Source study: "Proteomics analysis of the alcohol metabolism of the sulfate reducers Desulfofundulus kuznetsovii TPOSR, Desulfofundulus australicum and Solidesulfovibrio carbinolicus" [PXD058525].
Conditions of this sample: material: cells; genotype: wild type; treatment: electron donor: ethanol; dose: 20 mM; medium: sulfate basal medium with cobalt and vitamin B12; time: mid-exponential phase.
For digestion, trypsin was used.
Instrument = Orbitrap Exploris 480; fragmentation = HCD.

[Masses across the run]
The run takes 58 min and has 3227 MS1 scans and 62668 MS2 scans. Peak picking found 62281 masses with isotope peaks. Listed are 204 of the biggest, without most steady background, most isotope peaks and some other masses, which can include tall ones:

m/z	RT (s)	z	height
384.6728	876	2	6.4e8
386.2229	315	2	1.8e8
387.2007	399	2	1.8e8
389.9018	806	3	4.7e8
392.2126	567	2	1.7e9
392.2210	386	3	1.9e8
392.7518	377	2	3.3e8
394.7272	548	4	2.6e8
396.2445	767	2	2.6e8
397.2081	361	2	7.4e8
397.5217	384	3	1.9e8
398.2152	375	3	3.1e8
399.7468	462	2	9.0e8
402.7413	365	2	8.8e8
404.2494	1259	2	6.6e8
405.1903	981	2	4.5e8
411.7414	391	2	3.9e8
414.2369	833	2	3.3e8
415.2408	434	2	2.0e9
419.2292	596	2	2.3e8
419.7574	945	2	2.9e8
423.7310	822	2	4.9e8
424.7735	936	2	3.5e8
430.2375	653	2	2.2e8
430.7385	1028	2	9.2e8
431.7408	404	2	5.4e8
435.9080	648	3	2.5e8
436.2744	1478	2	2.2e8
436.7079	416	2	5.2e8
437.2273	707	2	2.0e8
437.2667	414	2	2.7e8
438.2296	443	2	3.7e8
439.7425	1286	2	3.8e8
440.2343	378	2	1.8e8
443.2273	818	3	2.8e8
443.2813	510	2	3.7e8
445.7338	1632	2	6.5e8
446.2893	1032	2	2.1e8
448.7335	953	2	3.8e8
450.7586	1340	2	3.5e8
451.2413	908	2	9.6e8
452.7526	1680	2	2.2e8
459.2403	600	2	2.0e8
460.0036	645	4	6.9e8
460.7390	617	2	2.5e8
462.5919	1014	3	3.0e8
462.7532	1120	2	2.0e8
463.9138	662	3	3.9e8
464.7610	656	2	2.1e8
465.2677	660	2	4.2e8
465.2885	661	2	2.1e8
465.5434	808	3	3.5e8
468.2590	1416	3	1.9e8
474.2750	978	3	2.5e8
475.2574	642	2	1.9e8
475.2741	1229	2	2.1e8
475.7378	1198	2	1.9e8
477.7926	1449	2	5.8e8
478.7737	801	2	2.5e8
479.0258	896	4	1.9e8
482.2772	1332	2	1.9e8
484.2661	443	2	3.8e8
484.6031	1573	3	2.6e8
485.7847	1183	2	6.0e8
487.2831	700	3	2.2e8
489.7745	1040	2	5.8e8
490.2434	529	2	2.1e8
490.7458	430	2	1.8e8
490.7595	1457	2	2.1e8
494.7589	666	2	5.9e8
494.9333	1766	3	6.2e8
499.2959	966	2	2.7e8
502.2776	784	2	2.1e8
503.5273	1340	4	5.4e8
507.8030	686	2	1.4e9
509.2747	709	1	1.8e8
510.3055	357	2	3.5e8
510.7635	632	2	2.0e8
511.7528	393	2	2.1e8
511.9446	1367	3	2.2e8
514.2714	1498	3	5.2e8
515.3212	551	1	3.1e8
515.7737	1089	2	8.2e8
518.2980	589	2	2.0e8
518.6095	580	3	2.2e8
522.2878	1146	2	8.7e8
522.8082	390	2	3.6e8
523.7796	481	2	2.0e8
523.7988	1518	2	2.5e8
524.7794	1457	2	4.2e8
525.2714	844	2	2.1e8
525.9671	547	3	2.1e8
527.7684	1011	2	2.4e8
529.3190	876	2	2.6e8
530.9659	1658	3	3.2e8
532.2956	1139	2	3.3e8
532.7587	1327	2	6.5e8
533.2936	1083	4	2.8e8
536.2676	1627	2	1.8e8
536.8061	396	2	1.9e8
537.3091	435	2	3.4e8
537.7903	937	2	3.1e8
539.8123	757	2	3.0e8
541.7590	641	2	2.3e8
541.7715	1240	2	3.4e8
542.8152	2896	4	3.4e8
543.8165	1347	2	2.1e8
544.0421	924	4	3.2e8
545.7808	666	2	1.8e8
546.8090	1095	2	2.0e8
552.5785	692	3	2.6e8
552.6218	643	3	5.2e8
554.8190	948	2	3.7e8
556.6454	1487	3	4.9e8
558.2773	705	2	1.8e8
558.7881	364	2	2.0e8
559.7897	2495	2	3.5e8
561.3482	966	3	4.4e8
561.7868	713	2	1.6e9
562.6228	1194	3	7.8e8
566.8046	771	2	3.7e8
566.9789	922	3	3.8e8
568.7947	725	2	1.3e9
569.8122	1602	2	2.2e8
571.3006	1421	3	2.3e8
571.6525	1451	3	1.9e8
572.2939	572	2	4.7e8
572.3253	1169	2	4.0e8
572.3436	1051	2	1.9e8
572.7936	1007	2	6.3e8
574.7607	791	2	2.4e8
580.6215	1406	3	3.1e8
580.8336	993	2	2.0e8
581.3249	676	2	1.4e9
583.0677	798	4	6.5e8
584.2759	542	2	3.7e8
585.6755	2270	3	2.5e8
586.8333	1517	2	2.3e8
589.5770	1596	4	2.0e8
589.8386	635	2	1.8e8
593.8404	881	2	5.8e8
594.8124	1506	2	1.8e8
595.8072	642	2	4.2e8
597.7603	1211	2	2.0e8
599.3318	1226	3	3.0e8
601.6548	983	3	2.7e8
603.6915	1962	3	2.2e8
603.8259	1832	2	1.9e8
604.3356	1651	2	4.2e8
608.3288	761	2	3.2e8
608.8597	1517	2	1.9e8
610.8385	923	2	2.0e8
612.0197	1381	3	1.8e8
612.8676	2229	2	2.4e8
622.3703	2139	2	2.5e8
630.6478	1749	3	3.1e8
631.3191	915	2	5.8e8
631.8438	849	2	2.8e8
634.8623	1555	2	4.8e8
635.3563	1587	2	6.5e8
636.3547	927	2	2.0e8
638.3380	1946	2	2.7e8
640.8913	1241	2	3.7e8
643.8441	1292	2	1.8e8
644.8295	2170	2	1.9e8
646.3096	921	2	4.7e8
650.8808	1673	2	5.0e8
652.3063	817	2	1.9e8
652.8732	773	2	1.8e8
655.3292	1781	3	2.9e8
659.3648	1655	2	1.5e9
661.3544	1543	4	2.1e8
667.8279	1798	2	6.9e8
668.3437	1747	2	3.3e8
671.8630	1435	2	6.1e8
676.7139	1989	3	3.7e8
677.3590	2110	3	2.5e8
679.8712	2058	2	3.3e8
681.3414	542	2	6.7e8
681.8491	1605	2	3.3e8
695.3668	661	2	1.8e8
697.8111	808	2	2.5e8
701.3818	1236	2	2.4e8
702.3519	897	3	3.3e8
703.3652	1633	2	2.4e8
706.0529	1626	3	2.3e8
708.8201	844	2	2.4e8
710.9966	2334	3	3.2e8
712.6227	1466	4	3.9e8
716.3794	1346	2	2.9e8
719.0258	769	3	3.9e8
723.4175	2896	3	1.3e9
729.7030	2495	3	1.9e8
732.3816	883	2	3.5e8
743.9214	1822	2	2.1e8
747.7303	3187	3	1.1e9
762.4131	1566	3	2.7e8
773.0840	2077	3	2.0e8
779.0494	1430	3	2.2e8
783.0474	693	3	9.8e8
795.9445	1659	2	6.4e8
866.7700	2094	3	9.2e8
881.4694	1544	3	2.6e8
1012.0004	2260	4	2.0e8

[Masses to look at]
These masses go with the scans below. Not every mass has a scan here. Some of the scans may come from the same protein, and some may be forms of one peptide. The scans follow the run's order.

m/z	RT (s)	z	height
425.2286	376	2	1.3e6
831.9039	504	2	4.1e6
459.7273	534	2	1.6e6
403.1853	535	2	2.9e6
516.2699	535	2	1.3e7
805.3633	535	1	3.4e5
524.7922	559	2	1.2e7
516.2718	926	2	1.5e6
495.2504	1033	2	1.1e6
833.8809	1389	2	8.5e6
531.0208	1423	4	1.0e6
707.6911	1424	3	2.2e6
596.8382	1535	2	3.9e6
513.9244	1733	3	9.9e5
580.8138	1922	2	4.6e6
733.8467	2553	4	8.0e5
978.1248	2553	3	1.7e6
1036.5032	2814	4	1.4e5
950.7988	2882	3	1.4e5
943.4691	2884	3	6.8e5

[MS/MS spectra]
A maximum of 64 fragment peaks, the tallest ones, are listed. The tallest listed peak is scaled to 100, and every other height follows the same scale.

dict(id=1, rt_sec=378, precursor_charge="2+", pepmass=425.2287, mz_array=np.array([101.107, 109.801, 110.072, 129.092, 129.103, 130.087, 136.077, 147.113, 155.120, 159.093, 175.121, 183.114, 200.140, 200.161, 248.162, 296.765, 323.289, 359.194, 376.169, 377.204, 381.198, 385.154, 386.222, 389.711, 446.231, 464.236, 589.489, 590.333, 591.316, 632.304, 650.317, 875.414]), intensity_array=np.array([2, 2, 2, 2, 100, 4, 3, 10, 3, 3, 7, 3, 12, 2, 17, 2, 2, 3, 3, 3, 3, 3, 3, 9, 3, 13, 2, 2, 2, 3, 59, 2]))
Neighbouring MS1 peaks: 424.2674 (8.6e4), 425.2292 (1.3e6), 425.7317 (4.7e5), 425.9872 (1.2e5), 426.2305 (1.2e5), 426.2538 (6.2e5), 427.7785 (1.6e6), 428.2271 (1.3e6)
Assigned peaks: 147.113 y1; 248.162 y2; 377.204 y3; 464.236 y4; 650.317 y5; 389.711 y6^2; 200.140 b2; 386.222 b3; 129.103 y1-18; 130.087 y1-17; 359.194 y3-18; 446.231 y4-18; 632.304 y5-18; 381.198 y6-17^2; 183.114 b2-17; 101.107 immonium K; 159.093 immonium W
Candidates:
* AKWSETK, 0.99

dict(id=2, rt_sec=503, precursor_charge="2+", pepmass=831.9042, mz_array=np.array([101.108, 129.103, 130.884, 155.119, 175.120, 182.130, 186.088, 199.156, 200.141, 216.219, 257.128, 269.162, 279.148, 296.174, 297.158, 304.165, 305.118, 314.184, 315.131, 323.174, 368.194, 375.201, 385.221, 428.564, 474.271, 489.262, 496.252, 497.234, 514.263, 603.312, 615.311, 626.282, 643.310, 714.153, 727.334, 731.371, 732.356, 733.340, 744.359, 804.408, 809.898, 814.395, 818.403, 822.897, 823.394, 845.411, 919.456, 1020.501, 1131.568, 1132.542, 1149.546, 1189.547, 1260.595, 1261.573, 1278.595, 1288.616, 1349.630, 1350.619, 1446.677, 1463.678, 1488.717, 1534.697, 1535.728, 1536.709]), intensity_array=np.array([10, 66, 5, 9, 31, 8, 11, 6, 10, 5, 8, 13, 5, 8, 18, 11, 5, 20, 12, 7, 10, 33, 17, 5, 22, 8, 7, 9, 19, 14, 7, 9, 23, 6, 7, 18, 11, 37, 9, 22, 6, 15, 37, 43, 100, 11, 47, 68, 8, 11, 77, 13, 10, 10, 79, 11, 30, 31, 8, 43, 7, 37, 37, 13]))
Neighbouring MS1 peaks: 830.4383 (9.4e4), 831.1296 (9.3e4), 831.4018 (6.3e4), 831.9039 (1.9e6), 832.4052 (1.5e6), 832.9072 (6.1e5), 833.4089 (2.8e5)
Assigned peaks: 175.120 y1; 304.165 y2; 375.201 y3; 474.271 y4; 603.312 y5; 731.371 y6; 818.403 y7; 919.456 y8; 1020.501 y9; 1149.546 y10; 1278.595 y11; 1349.630 y12; 1463.678 y13; 1534.697 y14; 200.141 b2; 314.184 b3; 385.221 b4; 514.263 b5; 643.310 b6; 744.359 b7; 845.411 b8; 1189.547 b11; 1288.616 b12; 1488.717 b14; 1132.542 y10-17; 1260.595 y11-18; 1261.573 y11-17; 182.130 b2-18; 296.174 b3-18; 297.158 b3-17; 368.194 b4-17; 496.252 b5-18; 497.234 b5-17; 626.282 b6-17; 727.334 b7-17; 101.108 a1; 615.311 a6; 822.897 prec-18^2; 823.394 prec-17^2; 186.088 internal AN; 257.128 internal ANA; 315.131 internal NAE
Candidates:
* KANAEETTSQEVAER, 0.99

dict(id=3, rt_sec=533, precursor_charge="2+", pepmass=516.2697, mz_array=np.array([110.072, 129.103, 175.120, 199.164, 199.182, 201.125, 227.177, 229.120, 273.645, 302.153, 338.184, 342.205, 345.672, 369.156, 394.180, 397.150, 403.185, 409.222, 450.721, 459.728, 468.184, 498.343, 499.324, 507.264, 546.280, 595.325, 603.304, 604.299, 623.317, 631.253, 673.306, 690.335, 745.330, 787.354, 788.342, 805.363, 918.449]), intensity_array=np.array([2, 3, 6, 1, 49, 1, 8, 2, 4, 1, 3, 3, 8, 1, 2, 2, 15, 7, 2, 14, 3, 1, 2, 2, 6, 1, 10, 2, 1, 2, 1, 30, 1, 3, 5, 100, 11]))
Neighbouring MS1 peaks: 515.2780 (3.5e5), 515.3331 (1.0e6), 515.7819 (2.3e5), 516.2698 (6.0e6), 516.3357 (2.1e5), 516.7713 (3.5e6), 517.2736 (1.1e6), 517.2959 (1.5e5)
Assigned peaks: 175.120 y1; 338.184 y2; 409.222 y3; 546.280 y4; 273.645 y4^2; 603.304 y5; 302.153 y5^2; 690.335 y6; 345.672 y6^2; 805.363 y7; 403.185 y7^2; 918.449 y8; 459.728 y8^2; 227.177 b2; 342.205 b3; 623.317 b6; 673.306 y6-17; 787.354 y7-18; 788.342 y7-17; 394.180 y7-18^2; 450.721 y8-18^2; 199.182 a2; 595.325 a6; 507.264 prec-18^2; 201.125 internal ID-28; 229.120 internal ID; 397.150 internal DSGH; 110.072 immonium H
Candidates:
* LIDSGHAYR, 0.99

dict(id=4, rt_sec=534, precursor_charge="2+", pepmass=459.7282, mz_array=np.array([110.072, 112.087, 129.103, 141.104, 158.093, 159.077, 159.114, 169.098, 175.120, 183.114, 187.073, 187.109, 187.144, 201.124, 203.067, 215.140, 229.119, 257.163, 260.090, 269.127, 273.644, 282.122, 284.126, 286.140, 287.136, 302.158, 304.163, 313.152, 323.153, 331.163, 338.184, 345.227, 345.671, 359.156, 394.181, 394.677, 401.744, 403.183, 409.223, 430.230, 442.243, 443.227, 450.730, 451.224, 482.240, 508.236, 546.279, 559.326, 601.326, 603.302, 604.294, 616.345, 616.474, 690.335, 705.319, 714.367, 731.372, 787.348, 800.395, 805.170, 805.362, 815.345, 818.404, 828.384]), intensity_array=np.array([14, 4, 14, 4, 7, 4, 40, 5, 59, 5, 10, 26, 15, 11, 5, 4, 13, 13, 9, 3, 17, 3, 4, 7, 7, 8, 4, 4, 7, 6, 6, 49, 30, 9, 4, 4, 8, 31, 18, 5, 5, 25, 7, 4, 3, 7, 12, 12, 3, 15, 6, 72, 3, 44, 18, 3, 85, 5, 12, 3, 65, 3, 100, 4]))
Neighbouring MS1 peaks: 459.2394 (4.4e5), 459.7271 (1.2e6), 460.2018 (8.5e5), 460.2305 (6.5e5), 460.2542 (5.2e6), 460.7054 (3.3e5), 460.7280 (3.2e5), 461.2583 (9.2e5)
Compared with scan 3, this peptide measures about 113.08 Da lighter. The two peak together, so the shorter may have broken off the longer in the ion source. Recurring here: scan 3's y4, y4^2, y5, y5^2, y6, y6^2, y7 and y7^2. Moved by the same mass: that scan's b3 to 229.119 (b2 here).
Assigned peaks: 175.120 y1; 338.184 y2; 409.223 y3; 546.279 y4; 273.644 y4^2; 603.302 y5; 302.158 y5^2; 690.335 y6; 345.671 y6^2; 805.362 y7; 403.183 y7^2; 229.119 b2; 158.093 y1-17; 787.348 y7-18; 394.181 y7-18^2; 201.124 a2; 260.090 internal DSG; 282.122 internal SGH; 110.072 immonium H; 112.087 immonium R-17
Candidates:
* IDSGHAYR, 0.99

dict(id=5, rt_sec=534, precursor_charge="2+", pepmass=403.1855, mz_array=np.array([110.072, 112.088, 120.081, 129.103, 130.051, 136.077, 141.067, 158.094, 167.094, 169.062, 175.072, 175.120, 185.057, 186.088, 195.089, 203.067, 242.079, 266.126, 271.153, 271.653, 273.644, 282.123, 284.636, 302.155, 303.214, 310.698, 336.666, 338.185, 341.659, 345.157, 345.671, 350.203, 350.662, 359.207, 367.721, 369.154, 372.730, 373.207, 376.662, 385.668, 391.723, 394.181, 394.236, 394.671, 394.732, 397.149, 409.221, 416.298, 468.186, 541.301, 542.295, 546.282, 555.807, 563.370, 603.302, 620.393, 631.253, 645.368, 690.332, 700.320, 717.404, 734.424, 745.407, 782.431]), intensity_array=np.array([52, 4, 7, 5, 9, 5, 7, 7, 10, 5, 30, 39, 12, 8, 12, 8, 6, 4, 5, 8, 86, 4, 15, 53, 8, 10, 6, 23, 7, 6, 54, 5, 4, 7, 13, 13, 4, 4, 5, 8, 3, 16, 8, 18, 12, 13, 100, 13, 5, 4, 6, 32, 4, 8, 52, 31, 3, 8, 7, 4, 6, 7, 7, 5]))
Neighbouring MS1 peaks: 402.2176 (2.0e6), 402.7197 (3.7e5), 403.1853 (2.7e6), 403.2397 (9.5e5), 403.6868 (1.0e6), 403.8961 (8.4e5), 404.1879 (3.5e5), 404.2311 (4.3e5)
Compared with scan 4, the neutral mass is about 113.09 Da lighter. The two peak together, so the shorter may have broken off the longer in the ion source. Shared peaks include that scan's y2, y3, y4, y4^2, y5, y5^2, y6 and y6^2.
Assigned peaks: 175.120 y1; 338.185 y2; 409.221 y3; 546.282 y4; 273.644 y4^2; 603.302 y5; 302.155 y5^2; 690.332 y6; 345.671 y6^2; 203.067 b2; 397.149 b4; 468.186 b5; 631.253 b6; 158.094 y1-17; 336.666 y6-18^2; 185.057 b2-18; 242.079 b3-18; 175.072 a2; 369.154 a4; 394.181 prec-18^2; 394.671 prec-17^2; 167.094 internal GH-28; 195.089 internal GH; 266.126 internal GHA; 282.123 internal SGH; 110.072 immonium H; 112.088 immonium R-17; 136.077 immonium Y
Candidates:
* DSGHAYR, 0.99

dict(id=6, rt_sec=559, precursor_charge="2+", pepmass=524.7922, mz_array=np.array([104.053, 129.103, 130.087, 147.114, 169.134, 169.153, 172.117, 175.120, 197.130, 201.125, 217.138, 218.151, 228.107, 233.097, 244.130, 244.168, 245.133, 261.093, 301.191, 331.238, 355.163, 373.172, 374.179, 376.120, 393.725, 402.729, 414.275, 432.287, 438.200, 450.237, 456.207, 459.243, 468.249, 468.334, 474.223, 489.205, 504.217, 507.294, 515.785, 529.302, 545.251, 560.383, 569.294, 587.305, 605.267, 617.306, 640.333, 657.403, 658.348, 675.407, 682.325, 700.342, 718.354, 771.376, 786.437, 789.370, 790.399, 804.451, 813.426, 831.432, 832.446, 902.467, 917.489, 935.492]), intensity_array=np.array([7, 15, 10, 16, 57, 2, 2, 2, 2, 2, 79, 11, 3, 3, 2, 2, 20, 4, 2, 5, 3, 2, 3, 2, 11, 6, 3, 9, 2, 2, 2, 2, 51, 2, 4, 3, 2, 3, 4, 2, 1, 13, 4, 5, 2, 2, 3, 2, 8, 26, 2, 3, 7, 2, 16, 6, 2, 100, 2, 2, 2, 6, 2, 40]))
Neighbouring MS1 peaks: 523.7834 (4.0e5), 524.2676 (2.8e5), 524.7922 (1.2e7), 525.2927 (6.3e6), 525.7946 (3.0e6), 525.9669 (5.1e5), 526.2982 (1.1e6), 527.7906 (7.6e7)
Assigned peaks: 147.114 y1; 218.151 y2; 331.238 y3; 432.287 y4; 560.383 y5; 675.407 y6; 804.451 y7; 402.729 y7^2; 935.492 y8; 468.249 y8^2; 245.133 b2; 374.179 b3; 489.205 b4; 617.306 b5; 718.354 b6; 831.432 b7; 902.467 b8; 129.103 y1-18; 130.087 y1-17; 201.125 y2-17; 414.275 y4-18; 657.403 y6-18; 786.437 y7-18; 393.725 y7-18^2; 917.489 y8-18; 459.243 y8-18^2; 700.342 b6-18; 813.426 b7-18; 217.138 a2; 515.785 prec-18^2; 233.097 internal ME-28; 244.130 internal DK; 261.093 internal ME; 355.163 internal EDK-18; 373.172 internal EDK; 376.120 internal MED; 474.223 internal EDKT; 504.217 internal MEDK; 104.053 immonium M
Candidates:
* LMEDKTLAK, 0.99

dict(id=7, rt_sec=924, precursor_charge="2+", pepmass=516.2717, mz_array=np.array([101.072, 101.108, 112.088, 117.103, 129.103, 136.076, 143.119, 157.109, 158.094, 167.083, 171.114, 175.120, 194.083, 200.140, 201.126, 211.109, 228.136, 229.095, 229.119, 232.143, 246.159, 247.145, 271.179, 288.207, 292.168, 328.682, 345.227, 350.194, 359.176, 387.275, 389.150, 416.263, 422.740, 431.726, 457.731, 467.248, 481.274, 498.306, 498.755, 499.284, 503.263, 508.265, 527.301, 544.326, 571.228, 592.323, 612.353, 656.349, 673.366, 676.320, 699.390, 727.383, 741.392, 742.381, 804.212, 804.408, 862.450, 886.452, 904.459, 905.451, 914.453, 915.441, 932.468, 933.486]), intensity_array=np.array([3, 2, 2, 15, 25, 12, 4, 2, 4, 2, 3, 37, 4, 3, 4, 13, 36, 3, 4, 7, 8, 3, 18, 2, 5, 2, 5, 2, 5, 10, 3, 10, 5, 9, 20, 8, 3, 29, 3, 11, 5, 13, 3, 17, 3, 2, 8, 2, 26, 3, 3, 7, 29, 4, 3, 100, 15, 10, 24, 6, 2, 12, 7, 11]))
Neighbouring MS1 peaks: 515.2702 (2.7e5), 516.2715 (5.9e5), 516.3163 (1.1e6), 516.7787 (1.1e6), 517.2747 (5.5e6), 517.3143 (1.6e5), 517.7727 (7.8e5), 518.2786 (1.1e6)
Assigned peaks: 175.120 y1; 232.143 y2; 345.227 y3; 416.263 y4; 544.326 y5; 673.366 y6; 804.408 y7; 932.468 y8; 228.136 b2; 359.176 b3; 157.109 y1-18; 158.094 y1-17; 527.301 y5-17; 914.453 y8-18; 915.441 y8-17; 457.731 y8-18^2; 211.109 b2-17; 200.140 a2; 143.119 internal LG-28; 171.114 internal LG; 389.150 internal QME; 101.072 immonium Q; 112.088 immonium R-17
Candidates:
* VQMEQALGR, 0.99

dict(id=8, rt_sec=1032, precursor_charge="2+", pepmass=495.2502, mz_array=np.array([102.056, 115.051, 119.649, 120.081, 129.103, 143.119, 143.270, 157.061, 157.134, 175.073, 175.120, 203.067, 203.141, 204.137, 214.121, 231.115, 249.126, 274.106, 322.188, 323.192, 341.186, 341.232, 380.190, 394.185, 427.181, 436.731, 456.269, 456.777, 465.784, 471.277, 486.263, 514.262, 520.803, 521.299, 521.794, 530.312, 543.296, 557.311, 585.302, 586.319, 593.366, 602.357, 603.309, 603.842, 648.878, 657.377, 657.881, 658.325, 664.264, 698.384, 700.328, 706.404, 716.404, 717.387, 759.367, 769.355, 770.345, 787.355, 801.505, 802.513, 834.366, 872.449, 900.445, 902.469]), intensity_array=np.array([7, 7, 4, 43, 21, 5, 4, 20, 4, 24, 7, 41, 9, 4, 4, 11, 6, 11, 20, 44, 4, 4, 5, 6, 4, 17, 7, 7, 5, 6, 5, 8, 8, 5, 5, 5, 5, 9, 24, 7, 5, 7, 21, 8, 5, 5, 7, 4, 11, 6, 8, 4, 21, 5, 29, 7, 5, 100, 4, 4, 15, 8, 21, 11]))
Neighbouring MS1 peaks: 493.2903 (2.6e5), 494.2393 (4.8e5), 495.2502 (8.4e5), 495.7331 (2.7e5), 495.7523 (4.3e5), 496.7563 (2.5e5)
Assigned peaks: 203.141 y2; 603.309 y5; 716.404 y6; 902.469 y8; 203.067 b2; 274.106 b3; 543.296 b5; 658.325 b6; 787.355 b7; 394.185 b7^2; 900.445 b8; 585.302 y5-18; 698.384 y6-18; 769.355 b7-18; 770.345 b7-17; 175.073 a2; 759.367 a7; 872.449 a8; 341.232 internal AIR; 102.056 immonium E
Candidates:
* SDAIRDELA, 0.99

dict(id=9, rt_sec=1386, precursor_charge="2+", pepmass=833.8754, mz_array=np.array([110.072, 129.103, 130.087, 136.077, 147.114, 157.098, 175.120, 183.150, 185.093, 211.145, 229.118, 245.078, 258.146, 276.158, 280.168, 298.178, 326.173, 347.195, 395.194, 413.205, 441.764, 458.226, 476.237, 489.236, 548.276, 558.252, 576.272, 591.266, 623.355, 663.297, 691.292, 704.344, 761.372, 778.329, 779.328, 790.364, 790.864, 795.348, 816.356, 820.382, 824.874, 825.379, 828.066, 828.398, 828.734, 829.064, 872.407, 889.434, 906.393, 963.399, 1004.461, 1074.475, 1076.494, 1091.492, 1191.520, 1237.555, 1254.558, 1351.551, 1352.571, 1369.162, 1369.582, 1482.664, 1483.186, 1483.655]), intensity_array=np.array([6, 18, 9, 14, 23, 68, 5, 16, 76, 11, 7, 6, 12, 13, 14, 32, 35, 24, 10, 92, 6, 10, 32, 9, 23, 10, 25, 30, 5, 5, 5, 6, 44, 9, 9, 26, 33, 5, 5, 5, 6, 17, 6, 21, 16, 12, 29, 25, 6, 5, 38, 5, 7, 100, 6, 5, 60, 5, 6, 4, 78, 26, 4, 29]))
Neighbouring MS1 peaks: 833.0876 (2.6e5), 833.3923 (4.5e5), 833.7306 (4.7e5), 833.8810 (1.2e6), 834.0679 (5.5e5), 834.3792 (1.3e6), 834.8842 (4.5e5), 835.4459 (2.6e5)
Assigned peaks: 147.114 y1; 276.158 y2; 347.195 y3; 476.237 y4; 591.266 y5; 704.344 y6; 761.372 y7; 889.434 y8; 1004.461 y9; 1091.492 y10; 1254.558 y11; 1369.582 y12; 1482.664 y13; 790.364 y14^2; 185.093 b2; 298.178 b3; 413.205 b4; 576.272 b5; 663.297 b6; 778.329 b7; 906.393 b8; 1076.494 b10; 1191.520 b11; 129.103 y1-18; 130.087 y1-17; 258.146 y2-18; 458.226 y4-18; 872.407 y8-17; 1074.475 y10-17; 1352.571 y12-17; 280.168 b3-18; 395.194 b4-18; 558.252 b5-18; 157.098 a2; 548.276 a5; 824.874 prec-18^2; 183.150 internal PL-28; 211.145 internal PL; 229.118 internal LD; 245.078 internal DE; 326.173 internal PLD; 489.236 internal PLDY; 136.077 immonium Y; 790.864 y14^2 isotope; 1483.655 y13 isotope
Candidates:
* SPLDYSDQGLDEAEK, 0.90

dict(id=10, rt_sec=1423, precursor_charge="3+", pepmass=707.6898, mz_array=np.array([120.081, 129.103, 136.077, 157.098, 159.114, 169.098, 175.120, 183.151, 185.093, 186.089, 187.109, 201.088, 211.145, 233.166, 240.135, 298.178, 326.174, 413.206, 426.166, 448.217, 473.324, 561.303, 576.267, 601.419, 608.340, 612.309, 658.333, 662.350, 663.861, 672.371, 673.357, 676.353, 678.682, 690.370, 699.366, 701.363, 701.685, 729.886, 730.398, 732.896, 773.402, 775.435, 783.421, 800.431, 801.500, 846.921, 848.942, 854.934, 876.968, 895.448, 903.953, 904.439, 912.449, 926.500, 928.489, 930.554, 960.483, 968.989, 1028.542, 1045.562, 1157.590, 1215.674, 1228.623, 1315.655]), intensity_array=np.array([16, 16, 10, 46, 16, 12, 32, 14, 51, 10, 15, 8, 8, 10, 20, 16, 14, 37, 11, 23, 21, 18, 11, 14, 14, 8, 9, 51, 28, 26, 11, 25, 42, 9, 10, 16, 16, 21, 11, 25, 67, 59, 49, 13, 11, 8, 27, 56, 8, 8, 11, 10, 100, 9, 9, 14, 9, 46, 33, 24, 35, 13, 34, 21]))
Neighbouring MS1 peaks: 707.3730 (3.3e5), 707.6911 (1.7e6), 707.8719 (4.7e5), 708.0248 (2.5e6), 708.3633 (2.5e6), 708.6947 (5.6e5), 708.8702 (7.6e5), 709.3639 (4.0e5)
Relative to scan 9, this peptide measures about 454.31 Da heavier. Shared peaks include that scan's b2, b3, b4 and b5. Shifted by that mass: that scan's y1 to 601.419 (y5 here), y3 to 801.500 (y7 here), y5 to 1045.562 (y9 here), y7 to 1215.674 (y11 here).
Assigned peaks: 175.120 y1; 473.324 y4; 601.419 y5; 801.500 y7; 1045.562 y9; 1215.674 y11; 608.340 y11^2; 672.371 y12^2; 729.886 y13^2; 773.402 y14^2; 854.934 y15^2; 912.449 y16^2; 968.989 y17^2; 678.682 y18^3; 185.093 b2; 298.178 b3; 413.206 b4; 576.267 b5; 1028.542 y9-17; 663.861 y12-17^2; 960.483 y17-17^2; 157.098 a2; 701.685 prec-18^3; 183.151 internal PL-28; 186.089 internal QG; 201.088 internal EA; 211.145 internal PL; 326.174 internal PLD; 136.077 immonium Y
Candidates:
* SPLDYSDQGLDEAEKGIKR, 0.99

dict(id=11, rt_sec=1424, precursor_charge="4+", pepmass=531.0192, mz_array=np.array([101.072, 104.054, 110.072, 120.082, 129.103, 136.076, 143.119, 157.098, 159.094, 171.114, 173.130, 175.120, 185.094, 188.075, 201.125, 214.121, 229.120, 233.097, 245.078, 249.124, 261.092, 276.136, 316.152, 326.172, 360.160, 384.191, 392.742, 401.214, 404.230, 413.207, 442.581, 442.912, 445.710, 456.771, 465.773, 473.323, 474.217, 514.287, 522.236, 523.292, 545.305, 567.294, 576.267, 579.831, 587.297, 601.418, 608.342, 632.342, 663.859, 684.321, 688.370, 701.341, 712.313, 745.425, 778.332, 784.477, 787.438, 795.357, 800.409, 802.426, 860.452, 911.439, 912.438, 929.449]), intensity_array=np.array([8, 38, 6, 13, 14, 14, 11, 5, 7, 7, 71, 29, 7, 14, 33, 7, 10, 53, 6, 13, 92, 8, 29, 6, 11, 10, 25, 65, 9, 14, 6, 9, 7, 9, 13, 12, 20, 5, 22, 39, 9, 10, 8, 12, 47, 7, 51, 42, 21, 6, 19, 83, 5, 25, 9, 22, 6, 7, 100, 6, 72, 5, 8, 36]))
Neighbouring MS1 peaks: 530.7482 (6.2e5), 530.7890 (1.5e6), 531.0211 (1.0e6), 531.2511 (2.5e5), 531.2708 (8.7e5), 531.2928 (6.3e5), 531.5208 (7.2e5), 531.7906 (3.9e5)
Same neutral mass as scan 10, at another charge and at about the same time. The peaks in common include scan 10's b2, b4, b5, y1, y4, y5, y11^2 and y16^2.
Assigned peaks: 175.120 y1; 473.323 y4; 601.418 y5; 465.773 y8^2; 523.292 y9^2; 579.831 y10^2; 608.342 y11^2; 912.438 y16^2; 185.094 b2; 413.207 b4; 576.267 b5; 778.332 b7; 784.477 y7-17; 392.742 y7-17^2; 456.771 y8-18^2; 514.287 y9-18^2; 663.859 y12-17^2; 157.098 a2; 326.172 internal PLD; 101.072 immonium Q; 136.076 immonium Y
Candidates:
* SPLDYSDQGLDEAEKGIKR, 0.99
Further peaks fit a co-eluting peptide: MEVNWPER, charge 2, m/z 530.75; its peaks: 261.092 b2; 360.160 b3; 401.214 y3; 587.297 y4; 701.341 y5; 800.409 y6; 929.449 y7

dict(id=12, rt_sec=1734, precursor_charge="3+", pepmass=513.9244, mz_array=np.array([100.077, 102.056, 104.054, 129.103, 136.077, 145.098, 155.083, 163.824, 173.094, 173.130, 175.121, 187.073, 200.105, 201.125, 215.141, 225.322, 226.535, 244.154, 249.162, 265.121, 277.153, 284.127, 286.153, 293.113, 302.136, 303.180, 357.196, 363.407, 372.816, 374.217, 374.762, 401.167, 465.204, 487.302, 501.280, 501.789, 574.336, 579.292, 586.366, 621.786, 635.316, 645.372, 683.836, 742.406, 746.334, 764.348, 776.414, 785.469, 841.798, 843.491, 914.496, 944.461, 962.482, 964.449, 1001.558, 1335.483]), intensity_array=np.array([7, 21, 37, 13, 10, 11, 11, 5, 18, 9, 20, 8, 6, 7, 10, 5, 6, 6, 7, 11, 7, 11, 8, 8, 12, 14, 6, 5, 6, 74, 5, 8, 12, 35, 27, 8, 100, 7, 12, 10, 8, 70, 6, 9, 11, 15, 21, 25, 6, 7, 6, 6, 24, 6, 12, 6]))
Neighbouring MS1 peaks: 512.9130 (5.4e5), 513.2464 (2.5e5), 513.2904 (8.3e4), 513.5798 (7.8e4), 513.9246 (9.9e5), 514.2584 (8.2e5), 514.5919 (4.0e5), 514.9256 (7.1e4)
Assigned peaks: 175.121 y1; 303.180 y2; 374.217 y3; 487.302 y4; 244.154 y4^2; 574.336 y5; 645.372 y6; 776.414 y7; 962.482 y9; 173.094 b2; 302.136 b3; 465.204 b4; 635.316 b6; 764.348 b7; 286.153 y2-17; 357.196 y3-17; 944.461 y9-18; 155.083 b2-18; 284.127 b3-18; 746.334 b7-18; 145.098 a2; 173.130 internal SL-28; 187.073 internal GE; 200.105 internal AQ; 201.125 internal SL; 265.121 internal EY-28; 293.113 internal EY; 102.056 immonium E; 104.054 immonium M; 136.077 immonium Y
Candidates:
* ATEYIGEMASLAQR, 0.99

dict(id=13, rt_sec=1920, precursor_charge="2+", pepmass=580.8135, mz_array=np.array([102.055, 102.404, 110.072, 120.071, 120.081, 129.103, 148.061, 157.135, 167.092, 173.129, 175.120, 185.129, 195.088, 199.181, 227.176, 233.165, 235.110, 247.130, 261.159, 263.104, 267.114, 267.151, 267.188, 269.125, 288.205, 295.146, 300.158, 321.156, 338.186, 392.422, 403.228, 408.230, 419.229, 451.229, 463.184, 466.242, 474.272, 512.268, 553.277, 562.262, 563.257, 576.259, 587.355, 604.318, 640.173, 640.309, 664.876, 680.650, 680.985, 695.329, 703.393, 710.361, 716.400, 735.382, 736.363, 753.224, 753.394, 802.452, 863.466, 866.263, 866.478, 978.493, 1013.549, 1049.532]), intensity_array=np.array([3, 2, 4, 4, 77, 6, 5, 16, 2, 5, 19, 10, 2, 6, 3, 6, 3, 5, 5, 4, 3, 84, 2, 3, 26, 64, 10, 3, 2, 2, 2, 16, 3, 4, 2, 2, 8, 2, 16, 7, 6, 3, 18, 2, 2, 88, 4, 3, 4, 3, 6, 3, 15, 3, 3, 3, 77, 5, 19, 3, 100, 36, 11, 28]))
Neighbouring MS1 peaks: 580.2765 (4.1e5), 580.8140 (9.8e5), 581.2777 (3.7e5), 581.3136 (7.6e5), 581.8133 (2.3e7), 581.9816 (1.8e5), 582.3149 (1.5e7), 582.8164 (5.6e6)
Assigned peaks: 175.120 y1; 338.186 y2; 466.242 y3; 553.277 y4; 640.309 y5; 753.394 y6; 866.478 y7; 1013.549 y8; 295.146 b2; 408.230 b3; 321.156 y2-17; 735.382 y6-18; 736.363 y6-17; 267.151 a2; 199.181 internal LL-28; 227.176 internal LL; 120.081 immonium F
Candidates:
* FFLLSSQYR, 0.99

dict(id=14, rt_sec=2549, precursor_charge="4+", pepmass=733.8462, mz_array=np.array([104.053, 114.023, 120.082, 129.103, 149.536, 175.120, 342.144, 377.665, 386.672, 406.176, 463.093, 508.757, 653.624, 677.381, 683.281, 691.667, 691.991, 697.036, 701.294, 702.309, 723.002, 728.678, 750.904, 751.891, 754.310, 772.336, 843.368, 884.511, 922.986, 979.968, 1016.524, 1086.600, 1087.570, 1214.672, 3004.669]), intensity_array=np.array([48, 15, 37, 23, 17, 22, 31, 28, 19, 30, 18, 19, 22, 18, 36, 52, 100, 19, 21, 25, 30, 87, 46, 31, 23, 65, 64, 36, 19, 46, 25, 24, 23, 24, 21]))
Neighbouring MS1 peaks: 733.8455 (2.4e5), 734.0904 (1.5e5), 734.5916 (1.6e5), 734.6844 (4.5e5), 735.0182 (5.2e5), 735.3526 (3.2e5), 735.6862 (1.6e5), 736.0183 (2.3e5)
Assigned peaks: 175.120 y1; 884.511 y8; 1086.600 y10; 1214.672 y11; 750.904 y14^2; 979.968 y18^2; 701.294 b6; 772.336 b7; 386.672 b7^2; 843.368 b8; 683.281 b6-18; 342.144 b6-18^2; 754.310 b7-18; 377.665 b7-18^2; 104.053 immonium M; 120.082 immonium F
Candidates:
* HEEGFTAAMDDDLNTAQAMGHVFGLVR, 0.90

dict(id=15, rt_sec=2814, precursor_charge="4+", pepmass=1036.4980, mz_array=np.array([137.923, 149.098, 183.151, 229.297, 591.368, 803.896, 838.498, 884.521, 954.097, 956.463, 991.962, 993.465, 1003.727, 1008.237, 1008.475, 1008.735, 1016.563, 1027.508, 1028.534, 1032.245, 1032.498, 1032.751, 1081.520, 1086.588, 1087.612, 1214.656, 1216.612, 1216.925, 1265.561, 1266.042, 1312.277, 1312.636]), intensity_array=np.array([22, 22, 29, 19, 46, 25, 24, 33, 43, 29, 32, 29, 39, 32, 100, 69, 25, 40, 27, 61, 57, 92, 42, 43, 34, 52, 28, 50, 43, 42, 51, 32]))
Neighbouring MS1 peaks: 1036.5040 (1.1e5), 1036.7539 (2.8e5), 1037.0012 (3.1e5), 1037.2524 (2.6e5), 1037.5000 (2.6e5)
Against scan 14, this peptide measures about 1210.61 Da heavier. Recurring here: scan 14's y8, y10 and y11. Moved by the same mass, divided by the ion's charge: that scan's b7^2 to 991.962 (b18^2 here).
Assigned peaks: 591.368 y5; 884.521 y8; 1086.588 y10; 1214.656 y11; 1008.237 y37^4; 803.896 b14^2; 956.463 b17^2; 991.962 b18^2; 1027.508 b19^2; 1265.561 b23^2; 183.151 a2; 1032.245 prec-17^4; 1032.498 prec-17^4 isotope; 1032.751 prec-17^4 2nd isotope
Candidates:
* LPADVTEELSRHEEGFTAAMDDDLNTAQAMGHVFGLVR, 0.60

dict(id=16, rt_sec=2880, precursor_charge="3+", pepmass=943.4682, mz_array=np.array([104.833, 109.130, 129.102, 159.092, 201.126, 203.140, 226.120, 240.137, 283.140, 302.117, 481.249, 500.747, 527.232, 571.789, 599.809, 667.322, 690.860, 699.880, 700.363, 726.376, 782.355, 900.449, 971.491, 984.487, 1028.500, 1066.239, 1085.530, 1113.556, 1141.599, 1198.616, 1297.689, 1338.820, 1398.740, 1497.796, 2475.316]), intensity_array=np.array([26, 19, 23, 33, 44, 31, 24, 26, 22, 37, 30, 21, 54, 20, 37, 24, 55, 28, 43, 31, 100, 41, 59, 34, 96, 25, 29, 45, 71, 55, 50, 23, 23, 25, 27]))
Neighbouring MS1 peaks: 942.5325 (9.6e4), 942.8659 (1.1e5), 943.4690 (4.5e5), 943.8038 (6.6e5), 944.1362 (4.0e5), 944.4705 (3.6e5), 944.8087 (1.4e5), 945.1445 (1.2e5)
Assigned peaks: 203.140 y2; 984.487 y9; 1085.530 y10; 900.449 b8; 971.491 b9; 1028.500 b10; 1141.599 b11; 1198.616 b12; 599.809 b12^2; 1297.689 b13; 1398.740 b14; 699.880 b14^2; 1497.796 b15; 690.860 b14-18^2; 201.126 internal VT; 226.120 internal PQ; 283.140 internal GPQ; 302.117 internal WD; 527.232 internal PQWD; 667.322 internal PTGPQW; 159.092 immonium W
Candidates:
* SDAIRDELAGLGVTVMDTPTGPQWDIA, 0.90

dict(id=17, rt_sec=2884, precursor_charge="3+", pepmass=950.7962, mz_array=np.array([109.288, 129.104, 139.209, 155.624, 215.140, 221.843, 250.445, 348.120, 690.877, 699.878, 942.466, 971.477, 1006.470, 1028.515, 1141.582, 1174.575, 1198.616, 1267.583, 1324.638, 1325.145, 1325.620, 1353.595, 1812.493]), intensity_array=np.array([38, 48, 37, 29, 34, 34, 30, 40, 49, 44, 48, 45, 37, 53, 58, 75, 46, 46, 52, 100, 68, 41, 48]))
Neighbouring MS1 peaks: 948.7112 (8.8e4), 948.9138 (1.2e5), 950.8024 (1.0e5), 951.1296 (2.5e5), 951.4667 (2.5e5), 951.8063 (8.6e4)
Assigned peaks: 1006.470 y9; 1353.595 y12; 971.477 b9; 1028.515 b10; 1141.582 b11; 1198.616 b12; 699.878 b14^2; 1324.638 b25^2; 690.877 b14-18^2; 1325.145 b25^2 isotope
Candidates:
* SDAIRDELAGLGVTVMDTPTGPQWDIA with a sodium ion in place of a proton (+21.982 Da) (unlocalised), 0.40

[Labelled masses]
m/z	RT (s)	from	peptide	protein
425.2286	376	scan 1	AKWSETK	cysS
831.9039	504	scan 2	KANAEETTSQEVAER	cysS
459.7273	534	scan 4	IDSGHAYR	cysS
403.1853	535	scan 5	DSGHAYR	cysS
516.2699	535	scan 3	LIDSGHAYR	cysS
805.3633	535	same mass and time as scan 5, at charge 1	DSGHAYR	cysS
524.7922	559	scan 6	LMEDKTLAK	cysS
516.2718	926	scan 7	VQMEQALGR	cysS
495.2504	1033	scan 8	SDAIRDELA	cysS
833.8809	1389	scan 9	SPLDYSDQGLDEAEK	cysS
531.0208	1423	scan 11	SPLDYSDQGLDEAEKGIKR	cysS
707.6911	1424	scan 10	SPLDYSDQGLDEAEKGIKR	cysS
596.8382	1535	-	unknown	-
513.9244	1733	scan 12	ATEYIGEMASLAQR	cysS
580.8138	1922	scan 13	FFLLSSQYR	cysS
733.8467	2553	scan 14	HEEGFTAAMDDDLNTAQAMGHVFGLVR	cysS
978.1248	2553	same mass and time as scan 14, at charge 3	HEEGFTAAMDDDLNTAQAMGHVFGLVR	cysS
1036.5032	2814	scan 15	LPADVTEELSRHEEGFTAAMDDDLNTAQAMGHVFGLVR (uncertain)	cysS, if the peptide is right
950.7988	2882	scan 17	SDAIRDELAGLGVTVMDTPTGPQWDIA with a sodium ion in place of a proton (+21.982 Da); the site is not settled (only a guess)	cysS, if the peptide is right
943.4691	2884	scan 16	SDAIRDELAGLGVTVMDTPTGPQWDIA	cysS

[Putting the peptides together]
- Scans 1, 2, 3, 4, 5, 6, 7, 8, 9, 10, 11, 12, 13, 14 and 16: 14 peptides of Cysteine--tRNA ligase (cysS, A0A4P6HKR2, Solidesulfovibrio carbinolicus). These scans cover residues 76-90, 113-135, 290-317, 323-338, 350-376, 381-389 and 459-485 of its 485 residues. Scans 15 and 17 may belong here too.